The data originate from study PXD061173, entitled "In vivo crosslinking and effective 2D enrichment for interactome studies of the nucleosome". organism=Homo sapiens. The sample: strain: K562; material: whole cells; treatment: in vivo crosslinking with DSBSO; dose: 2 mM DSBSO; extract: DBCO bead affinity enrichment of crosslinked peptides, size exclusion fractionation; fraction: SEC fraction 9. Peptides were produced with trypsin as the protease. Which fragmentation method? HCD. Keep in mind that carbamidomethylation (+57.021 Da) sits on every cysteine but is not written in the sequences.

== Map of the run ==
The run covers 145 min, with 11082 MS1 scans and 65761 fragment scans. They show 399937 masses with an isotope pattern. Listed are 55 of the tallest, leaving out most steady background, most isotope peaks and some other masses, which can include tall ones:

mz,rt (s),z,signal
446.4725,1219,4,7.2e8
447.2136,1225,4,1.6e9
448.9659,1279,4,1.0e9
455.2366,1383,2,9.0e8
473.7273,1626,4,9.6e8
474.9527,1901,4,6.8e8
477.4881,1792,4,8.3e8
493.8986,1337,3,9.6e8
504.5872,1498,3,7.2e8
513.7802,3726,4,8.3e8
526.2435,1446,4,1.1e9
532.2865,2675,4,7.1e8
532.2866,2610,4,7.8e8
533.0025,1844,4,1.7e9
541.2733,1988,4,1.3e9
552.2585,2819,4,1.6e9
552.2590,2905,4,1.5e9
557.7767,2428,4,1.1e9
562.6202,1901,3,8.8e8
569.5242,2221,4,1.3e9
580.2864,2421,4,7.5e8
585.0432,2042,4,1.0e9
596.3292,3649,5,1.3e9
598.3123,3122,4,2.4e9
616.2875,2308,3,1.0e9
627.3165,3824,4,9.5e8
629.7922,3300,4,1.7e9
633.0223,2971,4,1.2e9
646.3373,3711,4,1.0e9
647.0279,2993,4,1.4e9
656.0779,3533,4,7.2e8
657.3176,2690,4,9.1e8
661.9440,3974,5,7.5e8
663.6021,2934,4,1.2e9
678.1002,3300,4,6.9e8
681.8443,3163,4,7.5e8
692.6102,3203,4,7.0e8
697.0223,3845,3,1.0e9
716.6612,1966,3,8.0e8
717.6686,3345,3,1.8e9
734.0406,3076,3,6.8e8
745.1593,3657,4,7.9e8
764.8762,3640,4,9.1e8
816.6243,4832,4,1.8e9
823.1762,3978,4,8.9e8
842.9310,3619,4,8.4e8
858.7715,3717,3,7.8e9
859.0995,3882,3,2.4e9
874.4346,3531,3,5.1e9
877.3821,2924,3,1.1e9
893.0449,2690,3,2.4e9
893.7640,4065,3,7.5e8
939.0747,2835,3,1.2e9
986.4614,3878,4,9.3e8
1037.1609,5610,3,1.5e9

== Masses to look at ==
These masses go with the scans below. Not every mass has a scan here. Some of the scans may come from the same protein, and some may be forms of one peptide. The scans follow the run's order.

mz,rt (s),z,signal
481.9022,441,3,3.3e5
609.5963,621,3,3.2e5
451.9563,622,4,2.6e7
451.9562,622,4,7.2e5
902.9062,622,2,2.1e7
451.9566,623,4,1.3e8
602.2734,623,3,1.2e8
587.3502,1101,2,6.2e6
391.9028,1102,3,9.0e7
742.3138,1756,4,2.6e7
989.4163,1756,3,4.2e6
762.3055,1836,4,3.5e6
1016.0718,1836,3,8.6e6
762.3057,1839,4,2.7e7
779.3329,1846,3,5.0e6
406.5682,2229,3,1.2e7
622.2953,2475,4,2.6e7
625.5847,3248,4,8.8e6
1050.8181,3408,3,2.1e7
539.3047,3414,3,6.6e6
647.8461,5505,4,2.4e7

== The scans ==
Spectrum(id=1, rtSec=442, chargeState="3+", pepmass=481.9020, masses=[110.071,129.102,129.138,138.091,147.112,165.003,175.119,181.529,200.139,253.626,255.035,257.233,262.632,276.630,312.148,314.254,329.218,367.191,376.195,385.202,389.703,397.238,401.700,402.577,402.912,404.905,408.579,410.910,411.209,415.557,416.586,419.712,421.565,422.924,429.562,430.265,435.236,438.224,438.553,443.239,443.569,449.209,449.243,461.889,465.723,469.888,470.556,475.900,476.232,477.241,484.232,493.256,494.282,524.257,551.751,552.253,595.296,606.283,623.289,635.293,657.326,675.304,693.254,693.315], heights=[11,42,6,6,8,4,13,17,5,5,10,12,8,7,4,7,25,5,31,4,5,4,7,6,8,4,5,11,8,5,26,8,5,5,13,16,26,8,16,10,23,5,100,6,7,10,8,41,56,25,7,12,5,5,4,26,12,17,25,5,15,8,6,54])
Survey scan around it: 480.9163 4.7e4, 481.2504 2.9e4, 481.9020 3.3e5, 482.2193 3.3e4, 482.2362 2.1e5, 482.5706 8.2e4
Identified fragments: {"y1+": 175.119, "y4+": 477.241, "y5+": 606.283, "y6+": 693.315, "y7++": 411.209, "b4+": 552.253, "b4++": 276.630, "b5+": 623.289, "b5++": 312.148, "b6++": 376.195, "b7++": 419.712, "b8++": 484.232, "b11++": 635.293, "y6-H2O+": 675.304, "b6-H2O++": 367.191, "a4+": 524.257, "a5+": 595.296, "p-H2O+++": 475.900, "imm(H)": 110.071, "p-H2O+++ M+1": 476.232}
ID: EREHAKSESSQR, probability 0.99

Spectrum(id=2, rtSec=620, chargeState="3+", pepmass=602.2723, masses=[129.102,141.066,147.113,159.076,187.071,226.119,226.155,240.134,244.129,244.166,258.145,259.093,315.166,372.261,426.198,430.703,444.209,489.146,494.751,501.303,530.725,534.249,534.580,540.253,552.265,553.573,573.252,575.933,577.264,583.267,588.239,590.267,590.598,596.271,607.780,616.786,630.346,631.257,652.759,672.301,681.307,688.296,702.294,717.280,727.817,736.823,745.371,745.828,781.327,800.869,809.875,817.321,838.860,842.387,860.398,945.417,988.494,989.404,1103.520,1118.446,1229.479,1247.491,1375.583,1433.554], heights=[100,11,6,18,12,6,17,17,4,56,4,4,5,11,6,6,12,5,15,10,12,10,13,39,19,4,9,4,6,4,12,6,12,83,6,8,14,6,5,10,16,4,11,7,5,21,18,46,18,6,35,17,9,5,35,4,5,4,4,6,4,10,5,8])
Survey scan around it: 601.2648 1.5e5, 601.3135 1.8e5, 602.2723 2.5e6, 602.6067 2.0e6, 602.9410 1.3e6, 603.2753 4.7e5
Identified fragments: {"y1+": 147.113, "y2+": 244.166, "y3+": 372.261, "y4+": 501.303, "y5+": 630.346, "y6+": 745.371, "y7+": 860.398, "y7++": 430.703, "y8+": 988.494, "y8++": 494.751, "y9+": 1103.520, "y9++": 552.265, "y10++": 616.786, "y11++": 681.307, "y12++": 745.828, "y13++": 809.875, "y13+++": 540.253, "y14+++": 583.267, "b2+": 187.071, "b3+": 315.166, "b4+": 444.209, "b5+": 573.252, "b6+": 702.294, "b7+": 817.321, "b8+": 945.417, "b9++": 530.725, "b10++": 588.239, "b11++": 652.759, "b12+": 1433.554, "b12++": 717.280, "b13++": 781.327, "y1-H2O+": 129.102, "y2-H2O+": 226.155, "y7-H2O+": 842.387, "y10-H2O++": 607.780, "y11-H2O++": 672.301, "y12-H2O++": 736.823, "y13-H2O++": 800.869, "b4-H2O+": 426.198, "a2+": 159.076, "p-H2O+++": 596.271, "int. EK-H2O": 240.134, "int. DK": 244.129, "int. EK": 258.145, "int. EE": 259.093, "int. DDEE": 489.146}
ID: GEKEEEDKDDEEKPK, probability 0.99

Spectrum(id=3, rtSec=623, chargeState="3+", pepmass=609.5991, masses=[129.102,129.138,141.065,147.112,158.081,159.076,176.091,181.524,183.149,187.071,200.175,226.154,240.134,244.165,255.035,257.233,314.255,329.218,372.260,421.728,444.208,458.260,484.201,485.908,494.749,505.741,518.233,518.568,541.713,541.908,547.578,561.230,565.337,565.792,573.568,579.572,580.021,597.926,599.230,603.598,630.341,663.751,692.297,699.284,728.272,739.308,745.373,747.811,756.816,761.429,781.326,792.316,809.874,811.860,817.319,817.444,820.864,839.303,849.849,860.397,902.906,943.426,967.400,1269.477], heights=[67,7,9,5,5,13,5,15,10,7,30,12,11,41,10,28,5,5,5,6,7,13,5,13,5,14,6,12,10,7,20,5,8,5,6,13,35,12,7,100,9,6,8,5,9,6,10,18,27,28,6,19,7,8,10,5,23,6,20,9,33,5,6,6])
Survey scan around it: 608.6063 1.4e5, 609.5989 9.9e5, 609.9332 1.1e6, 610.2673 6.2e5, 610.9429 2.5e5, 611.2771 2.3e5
Relative to scan 2, the neutral mass is about 21.98 Da heavier. Recurring here: that scan's b4+, y1+, y2+, y3+, y5+, y6+, y7+ and y8++. Moved by the same mass, divided by the ion's charge: that scan's b7+ to 839.303, b8+ to 967.400, b9++ to 541.713, b10++ to 599.230, b11++ to 663.751.
Identified fragments: {"y1+": 147.112, "y2+": 244.165, "y3+": 372.260, "y5+": 630.341, "y6+": 745.373, "y7+": 860.397, "y8++": 494.749, "y11++": 692.297, "y12++": 756.816, "y13++": 820.864, "y13+++": 547.578, "b2+": 187.071, "b4+": 444.208, "b7+": 839.303, "b8+": 967.400, "b8++": 484.201, "b9++": 541.713, "b10++": 599.230, "b11++": 663.751, "b12++": 728.272, "b13++": 792.316, "y1-H2O+": 129.102, "y2-H2O+": 226.154, "y12-H2O++": 747.811, "y13-H2O++": 811.860, "a2+": 159.076, "p-H2O+++": 603.598}
ID: GEKEEEDKDDEEKPK plus a sodium ion in place of a proton (+21.982 Da), site not determined, probability 0.90

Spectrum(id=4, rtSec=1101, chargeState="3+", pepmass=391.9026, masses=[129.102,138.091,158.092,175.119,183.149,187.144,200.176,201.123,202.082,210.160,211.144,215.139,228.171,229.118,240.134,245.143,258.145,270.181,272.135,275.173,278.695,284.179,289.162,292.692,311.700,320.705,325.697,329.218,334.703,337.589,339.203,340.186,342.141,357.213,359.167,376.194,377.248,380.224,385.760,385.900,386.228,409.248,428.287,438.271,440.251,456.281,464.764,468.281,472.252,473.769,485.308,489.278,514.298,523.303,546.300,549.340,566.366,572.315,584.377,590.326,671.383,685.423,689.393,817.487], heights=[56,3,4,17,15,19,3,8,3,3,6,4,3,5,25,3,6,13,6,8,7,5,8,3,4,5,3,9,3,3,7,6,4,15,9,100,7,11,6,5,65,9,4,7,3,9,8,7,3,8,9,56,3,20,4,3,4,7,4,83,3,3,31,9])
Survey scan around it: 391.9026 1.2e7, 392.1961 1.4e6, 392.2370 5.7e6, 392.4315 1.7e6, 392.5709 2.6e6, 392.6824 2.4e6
Identified fragments: {"y1+": 175.119, "y2+": 289.162, "y3+": 376.194, "y4+": 489.278, "y4++": 245.143, "y5+": 590.326, "y6+": 689.393, "y7+": 817.487, "y7++": 409.248, "y8++": 473.769, "y9++": 523.303, "b2+": 228.171, "b3+": 357.213, "b4+": 485.308, "b5+": 584.377, "b5++": 292.692, "b6+": 685.423, "y1-NH3+": 158.092, "y2-NH3+": 272.135, "y3-NH3+": 359.167, "y4-NH3+": 472.252, "y5-H2O+": 572.315, "y6-H2O+": 671.383, "y8-H2O++": 464.764, "y9-H2O++": 514.298, "b2-H2O+": 210.160, "b2-NH3+": 211.144, "b3-H2O+": 339.203, "b3-NH3+": 340.186, "b4-NH3+": 468.281, "b5-H2O+": 566.366, "b5-NH3++": 284.179, "b6-NH3++": 334.703, "a2+": 200.176, "a3+": 329.218, "p-H2O+++": 385.900, "p-NH3+++": 386.228, "int. TI-CO": 187.144, "int. VT": 201.123, "int. SN": 202.082, "int. TI": 215.139, "int. VE": 229.118, "int. EK-H2O": 240.134, "int. EK": 258.145, "int. VEKV": 456.281}
ID: KVEKVTISNR, probability 0.99

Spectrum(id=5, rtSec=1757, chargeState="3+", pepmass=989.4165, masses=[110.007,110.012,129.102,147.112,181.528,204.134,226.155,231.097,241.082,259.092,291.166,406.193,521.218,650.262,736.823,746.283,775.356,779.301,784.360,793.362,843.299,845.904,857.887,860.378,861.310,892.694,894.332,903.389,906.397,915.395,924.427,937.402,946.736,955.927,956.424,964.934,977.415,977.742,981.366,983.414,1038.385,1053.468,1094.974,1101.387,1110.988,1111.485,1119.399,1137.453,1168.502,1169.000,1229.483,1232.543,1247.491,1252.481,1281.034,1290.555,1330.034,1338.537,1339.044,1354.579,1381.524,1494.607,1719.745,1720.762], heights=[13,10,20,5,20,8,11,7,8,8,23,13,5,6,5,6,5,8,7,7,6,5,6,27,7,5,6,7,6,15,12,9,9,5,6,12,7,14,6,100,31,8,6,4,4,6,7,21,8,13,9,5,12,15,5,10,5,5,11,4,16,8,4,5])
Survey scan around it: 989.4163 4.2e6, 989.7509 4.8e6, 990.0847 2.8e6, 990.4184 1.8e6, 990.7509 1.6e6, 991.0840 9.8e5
Identified fragments: {"y1+": 147.112, "y2+": 204.134, "y3+": 291.166, "y4+": 406.193, "y5+": 521.218, "y6+": 650.262, "y7+": 779.301, "y8+": 894.332, "y9+": 981.366, "y10+": 1038.385, "y11+": 1137.453, "y12+": 1252.481, "y13+": 1381.524, "y14+": 1494.607, "y16+": 1719.745, "y16++": 860.378, "y17++": 924.427, "y19++": 1053.468, "y20++": 1110.988, "y21++": 1168.502, "y22++": 1232.543, "y24++": 1354.579, "y24+++": 903.389, "b2+": 259.092, "b6+": 746.283, "b7+": 861.310, "b9+": 1119.399, "b10+": 1247.491, "b12++": 736.823, "b13++": 793.362, "b14++": 857.887, "b15++": 915.395, "b16++": 964.934, "b22++": 1281.034, "b23++": 1338.537, "y1-H2O+": 129.102, "b2-H2O+": 241.082, "b7-H2O+": 843.299, "b9-H2O+": 1101.387, "b10-H2O+": 1229.483, "b13-H2O++": 784.360, "b15-H2O++": 906.397, "b16-H2O++": 955.927, "b16-NH3++": 956.424, "b23-NH3++": 1330.034, "a2+": 231.097, "p-H2O+++": 983.414, "int. KP": 226.155, "y20++ M+1": 1111.485, "y21++ M+1": 1169.000, "b23++ M+1": 1339.044, "y16+ M+1": 1720.762}
ID: EEEDKDDEEKPKIEDVGSDEEDDSGK, probability 0.99

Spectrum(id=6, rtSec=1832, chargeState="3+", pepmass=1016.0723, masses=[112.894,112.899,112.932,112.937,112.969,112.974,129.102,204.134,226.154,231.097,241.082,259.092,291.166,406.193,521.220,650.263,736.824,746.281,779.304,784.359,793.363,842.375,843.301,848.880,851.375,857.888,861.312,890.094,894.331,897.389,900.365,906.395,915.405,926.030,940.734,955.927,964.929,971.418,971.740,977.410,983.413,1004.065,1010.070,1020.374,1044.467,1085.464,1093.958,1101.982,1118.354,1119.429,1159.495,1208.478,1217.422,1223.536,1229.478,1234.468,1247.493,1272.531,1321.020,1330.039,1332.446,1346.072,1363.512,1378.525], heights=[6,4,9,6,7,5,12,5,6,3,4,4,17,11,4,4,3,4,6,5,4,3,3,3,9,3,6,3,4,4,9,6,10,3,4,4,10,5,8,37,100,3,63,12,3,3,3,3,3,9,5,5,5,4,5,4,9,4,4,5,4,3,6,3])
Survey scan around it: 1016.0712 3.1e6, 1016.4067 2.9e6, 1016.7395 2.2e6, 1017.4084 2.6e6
Compared with scan 5, this peptide measures about 79.97 Da heavier. The peaks in common include that scan's b16++, y2+, y3+, y4+, y5+, y6+, y7+ and y8+. Shifted by that mass, divided by the ion's charge: scan 5's b22++ to 1321.020, b23++ to 1378.525, y10+ to 1118.354, y11+ to 1217.422, y12+ to 1332.446.
Identified fragments: {"y2+": 204.134, "y3+": 291.166, "y4+": 406.193, "y5+": 521.220, "y6+": 650.263, "y7+": 779.304, "y8+": 894.331, "y10+": 1118.354, "y11+": 1217.422, "y12+": 1332.446, "y16++": 900.365, "y21++": 1208.478, "y22++": 1272.531, "y23++": 1330.039, "b2+": 259.092, "b6+": 746.281, "b7+": 861.312, "b10+": 1247.493, "b12++": 736.824, "b13++": 793.363, "b14++": 857.888, "b15++": 915.405, "b16++": 964.929, "b22++": 1321.020, "b23++": 1378.525, "y1-H2O+": 129.102, "y10-H3PO4+": 1020.374, "y12-H3PO4+": 1234.468, "y13-H3PO4+": 1363.512, "y16-H3PO4++": 851.375, "y19-H3PO4++": 1044.467, "y20-H3PO4++": 1101.982, "y21-H3PO4++": 1159.495, "y22-H3PO4++": 1223.536, "b2-H2O+": 241.082, "b7-H2O+": 843.301, "b10-H2O+": 1229.478, "b13-H2O++": 784.359, "b14-H2O++": 848.880, "b15-H2O++": 906.395, "b16-H2O++": 955.927, "b19-H3PO4++": 1085.464, "a2+": 231.097, "p-H3PO4+++": 983.413, "p-H2O+++": 1010.070, "int. KP": 226.154}
ID: EEEDKDDEEKPKIEDVGS(ph)DEEDDSGK, probability 0.98

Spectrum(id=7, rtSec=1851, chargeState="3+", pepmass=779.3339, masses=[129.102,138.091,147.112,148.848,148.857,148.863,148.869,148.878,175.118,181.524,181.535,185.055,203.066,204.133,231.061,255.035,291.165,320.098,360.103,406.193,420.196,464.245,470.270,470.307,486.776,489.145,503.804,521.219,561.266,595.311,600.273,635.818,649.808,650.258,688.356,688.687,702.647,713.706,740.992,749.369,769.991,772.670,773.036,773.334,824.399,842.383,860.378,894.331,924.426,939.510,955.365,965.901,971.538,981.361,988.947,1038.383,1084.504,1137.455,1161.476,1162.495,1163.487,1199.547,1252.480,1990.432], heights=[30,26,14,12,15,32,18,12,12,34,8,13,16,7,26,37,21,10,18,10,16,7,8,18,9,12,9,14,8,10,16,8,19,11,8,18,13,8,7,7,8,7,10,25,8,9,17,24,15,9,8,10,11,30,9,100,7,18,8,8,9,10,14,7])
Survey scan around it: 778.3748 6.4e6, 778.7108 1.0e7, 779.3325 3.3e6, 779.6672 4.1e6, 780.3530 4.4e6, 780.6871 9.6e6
Against scan 5, this peptide measures about 630.25 Da lighter. The peaks in common include that scan's y6+, y8+, y9+, y10+, y11+, y12+, y16++ and y17++. Shifted by that mass, divided by the ion's charge: scan 5's b7+ to 231.061 (b2+ here), b9+ to 489.145 (b4+ here), b15++ to 600.273 (b10++ here), b16++ to 649.808 (b11++ here), b22++ to 965.901 (b17++ here).
Identified fragments: {"y1+": 147.112, "y2+": 204.133, "y3+": 291.165, "y4+": 406.193, "y5+": 521.219, "y6+": 650.258, "y8+": 894.331, "y9+": 981.361, "y10+": 1038.383, "y11+": 1137.455, "y12+": 1252.480, "y16++": 860.378, "y17++": 924.426, "y18++": 988.947, "y19+++": 702.647, "y20+++": 740.992, "b2+": 231.061, "b3+": 360.103, "b4+": 489.145, "b7+": 842.383, "b9+": 1084.504, "b10+": 1199.547, "b10++": 600.273, "b11++": 649.808, "b17++": 965.901, "y1-H2O+": 129.102, "a2+": 203.066, "p-H2O+++": 773.334}
ID: DDEEKPKIEDVGSDEEDDSGK, probability 0.99

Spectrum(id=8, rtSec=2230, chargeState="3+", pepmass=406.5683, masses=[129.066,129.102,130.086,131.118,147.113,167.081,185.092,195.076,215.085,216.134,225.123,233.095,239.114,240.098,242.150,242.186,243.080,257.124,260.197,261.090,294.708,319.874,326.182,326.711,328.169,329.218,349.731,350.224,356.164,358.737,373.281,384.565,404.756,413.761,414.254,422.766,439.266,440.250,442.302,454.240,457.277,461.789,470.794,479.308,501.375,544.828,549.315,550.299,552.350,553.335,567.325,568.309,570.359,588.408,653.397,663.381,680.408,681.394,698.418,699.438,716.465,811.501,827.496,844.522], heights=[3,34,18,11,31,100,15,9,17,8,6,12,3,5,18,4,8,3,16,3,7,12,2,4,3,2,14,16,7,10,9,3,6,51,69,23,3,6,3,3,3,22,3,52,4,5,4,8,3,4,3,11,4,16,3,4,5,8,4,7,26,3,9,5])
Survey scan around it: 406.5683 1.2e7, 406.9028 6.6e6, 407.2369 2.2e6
Identified fragments: {"y1+": 147.113, "y2+": 260.197, "y3+": 373.281, "y4+": 501.375, "y5+": 588.408, "y5++": 294.708, "y6+": 716.465, "y6++": 358.737, "y7+": 844.522, "y7++": 422.766, "y8++": 479.308, "y8+++": 319.874, "y9++": 544.828, "b2+": 261.090, "y1-H2O+": 129.102, "y1-NH3+": 130.086, "y2-H2O+": 242.186, "y6-NH3+": 699.438, "y6-H2O++": 349.731, "y6-NH3++": 350.224, "y7-NH3+": 827.496, "y7-H2O++": 413.761, "y7-NH3++": 414.254, "y8-NH3++": 470.794, "b2-H2O+": 243.080, "b3-H2O+": 356.164, "a2+": 233.095, "int. SK": 216.134, "int. LQ": 242.150, "int. QQ": 257.124, "int. SKI": 329.218, "int. SKIL": 442.302, "int. QSKI": 457.277}
ID: EMLQQSKILK, probability 0.99

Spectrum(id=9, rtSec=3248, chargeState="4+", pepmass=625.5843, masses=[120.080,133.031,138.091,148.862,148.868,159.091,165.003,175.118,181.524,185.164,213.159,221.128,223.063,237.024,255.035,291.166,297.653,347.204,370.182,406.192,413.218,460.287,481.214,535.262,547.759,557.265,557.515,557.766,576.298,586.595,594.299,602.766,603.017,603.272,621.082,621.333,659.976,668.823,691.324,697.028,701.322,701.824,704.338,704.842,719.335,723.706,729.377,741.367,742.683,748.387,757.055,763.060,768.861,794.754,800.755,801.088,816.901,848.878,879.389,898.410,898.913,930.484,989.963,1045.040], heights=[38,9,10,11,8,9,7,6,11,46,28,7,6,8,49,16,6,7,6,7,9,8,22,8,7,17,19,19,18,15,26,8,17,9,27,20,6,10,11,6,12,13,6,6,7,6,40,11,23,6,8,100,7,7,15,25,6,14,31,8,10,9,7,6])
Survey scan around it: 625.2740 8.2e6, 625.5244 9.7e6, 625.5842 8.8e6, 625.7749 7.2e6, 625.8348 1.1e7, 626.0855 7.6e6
Identified fragments: {"y3+": 291.166, "y4+": 406.192, "y6+": 576.298, "y7+": 691.324, "y15++": 816.901, "y17++": 930.484, "y19++": 1045.040, "y19+++": 697.028, "y20+++": 729.377, "y21+++": 763.060, "y22+++": 800.755, "b2+": 213.159, "a2+": 185.164, "p-H2O++++": 621.082, "p-NH3++++": 621.333, "imm(W)": 159.091, "y22+++ M+1": 801.088}
ID: VLTPTQVKNRPTSISWDGLDSGK, probability 0.90

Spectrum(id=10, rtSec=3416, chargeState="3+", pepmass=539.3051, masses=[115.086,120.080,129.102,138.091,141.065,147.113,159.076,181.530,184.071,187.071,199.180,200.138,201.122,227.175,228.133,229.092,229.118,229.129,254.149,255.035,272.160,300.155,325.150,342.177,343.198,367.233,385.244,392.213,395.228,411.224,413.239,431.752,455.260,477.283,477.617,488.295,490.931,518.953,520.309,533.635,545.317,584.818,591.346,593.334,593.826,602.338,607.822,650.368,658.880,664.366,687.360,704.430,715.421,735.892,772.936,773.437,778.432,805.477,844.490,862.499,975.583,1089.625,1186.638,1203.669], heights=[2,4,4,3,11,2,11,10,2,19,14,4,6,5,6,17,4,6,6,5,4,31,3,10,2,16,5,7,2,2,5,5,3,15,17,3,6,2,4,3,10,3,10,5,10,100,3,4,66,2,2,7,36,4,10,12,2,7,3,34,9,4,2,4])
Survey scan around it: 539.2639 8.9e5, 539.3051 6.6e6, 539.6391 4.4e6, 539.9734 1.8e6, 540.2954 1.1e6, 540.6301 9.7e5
Identified fragments: {"y1+": 147.113, "y4+": 392.213, "y5+": 520.309, "y6+": 591.346, "y7+": 704.430, "y8+": 805.477, "y9+": 862.499, "y9++": 431.752, "y10+": 975.583, "y10++": 488.295, "y11+": 1089.625, "y11++": 545.317, "y12+": 1203.669, "y12++": 602.338, "y13++": 658.880, "y14++": 715.421, "y14+++": 477.283, "y15++": 772.936, "b2+": 187.071, "b3+": 300.155, "b4+": 413.239, "y1-H2O+": 129.102, "y9-H2O+": 844.490, "y12-NH3+": 1186.638, "y12-H2O++": 593.334, "y12-NH3++": 593.826, "y13-NH3++": 650.368, "b4-H2O+": 395.228, "a2+": 159.076, "a3+": 272.160, "a4+": 385.244, "p-NH3+++": 533.635, "int. LI-CO": 199.180, "int. AK": 200.138, "int. DL-CO": 201.122, "int. LI": 227.175, "int. IN": 228.133, "int. NN": 229.092, "int. DL": 229.118, "int. INN": 342.177, "int. GTIA": 343.198, "int. LINN": 455.260, "y14+++ M+1": 477.617, "y15++ M+1": 773.437}
ID: ADLINNLGTIAKSGTK, probability 0.99

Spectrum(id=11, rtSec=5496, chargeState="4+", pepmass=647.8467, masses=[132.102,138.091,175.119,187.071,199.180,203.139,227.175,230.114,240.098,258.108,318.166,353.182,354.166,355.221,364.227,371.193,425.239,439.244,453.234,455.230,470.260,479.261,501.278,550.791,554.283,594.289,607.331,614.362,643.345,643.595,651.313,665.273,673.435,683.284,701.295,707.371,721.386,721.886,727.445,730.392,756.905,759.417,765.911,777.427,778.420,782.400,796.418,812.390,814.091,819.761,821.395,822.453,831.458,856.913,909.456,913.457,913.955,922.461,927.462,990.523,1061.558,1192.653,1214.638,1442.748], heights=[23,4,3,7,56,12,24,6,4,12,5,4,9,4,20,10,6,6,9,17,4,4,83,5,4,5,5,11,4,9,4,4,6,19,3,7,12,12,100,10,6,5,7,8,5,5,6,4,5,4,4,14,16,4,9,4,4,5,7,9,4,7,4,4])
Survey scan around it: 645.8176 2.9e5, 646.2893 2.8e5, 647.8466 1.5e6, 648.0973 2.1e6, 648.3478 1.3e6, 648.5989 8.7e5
Identified fragments: no ion series assigned
ID: unassigned

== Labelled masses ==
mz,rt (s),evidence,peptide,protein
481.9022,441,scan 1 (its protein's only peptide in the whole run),EREHAKSESSQR,SRSF4 (rests on one peptide)
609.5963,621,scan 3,"GEKEEEDKDDEEKPK and a sodium ion in place of a proton (+21.982 Da), position not fixed by the fragments",HSP90AB1 (or a close relative)
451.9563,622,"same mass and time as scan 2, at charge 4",GEKEEEDKDDEEKPK,HSP90AB1 (or a close relative)
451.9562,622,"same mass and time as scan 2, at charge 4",GEKEEEDKDDEEKPK,HSP90AB1 (or a close relative)
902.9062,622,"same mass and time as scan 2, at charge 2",GEKEEEDKDDEEKPK,HSP90AB1 (or a close relative)
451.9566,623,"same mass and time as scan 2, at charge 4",GEKEEEDKDDEEKPK,HSP90AB1 (or a close relative)
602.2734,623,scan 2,GEKEEEDKDDEEKPK,HSP90AB1 (or a close relative)
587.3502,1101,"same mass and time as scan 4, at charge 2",KVEKVTISNR,HSP90AB1 (or a close relative)
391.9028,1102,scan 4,KVEKVTISNR,HSP90AB1 (or a close relative)
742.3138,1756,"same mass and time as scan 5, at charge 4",EEEDKDDEEKPKIEDVGSDEEDDSGK,HSP90AB1
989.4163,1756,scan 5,EEEDKDDEEKPKIEDVGSDEEDDSGK,HSP90AB1
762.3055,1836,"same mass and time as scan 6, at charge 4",EEEDKDDEEKPKIEDVGS(ph)DEEDDSGK,HSP90AB1
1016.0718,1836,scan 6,EEEDKDDEEKPKIEDVGS(ph)DEEDDSGK,HSP90AB1
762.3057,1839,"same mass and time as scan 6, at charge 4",EEEDKDDEEKPKIEDVGS(ph)DEEDDSGK,HSP90AB1
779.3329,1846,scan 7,DDEEKPKIEDVGSDEEDDSGK,HSP90AB1 (or a close relative)
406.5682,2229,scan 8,EMLQQSKILK,HSP90AB1 (or a close relative)
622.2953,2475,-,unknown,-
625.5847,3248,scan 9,VLTPTQVKNRPTSISWDGLDSGK,PEBP1
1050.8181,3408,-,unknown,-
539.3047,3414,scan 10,ADLINNLGTIAKSGTK,HSP90AB1 (or a close relative)
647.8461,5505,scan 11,unknown,-

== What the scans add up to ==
- Scans 2, 3, 4, 5, 6, 7, 8 and 10: 6 peptides of Heat shock protein HSP 90-beta (HSP90AB1, P08238). These scans cover residues 96-111, 235-263, 393-402 and 574-583 of its 724 residues. 5 of the peptides could also come from a close relative.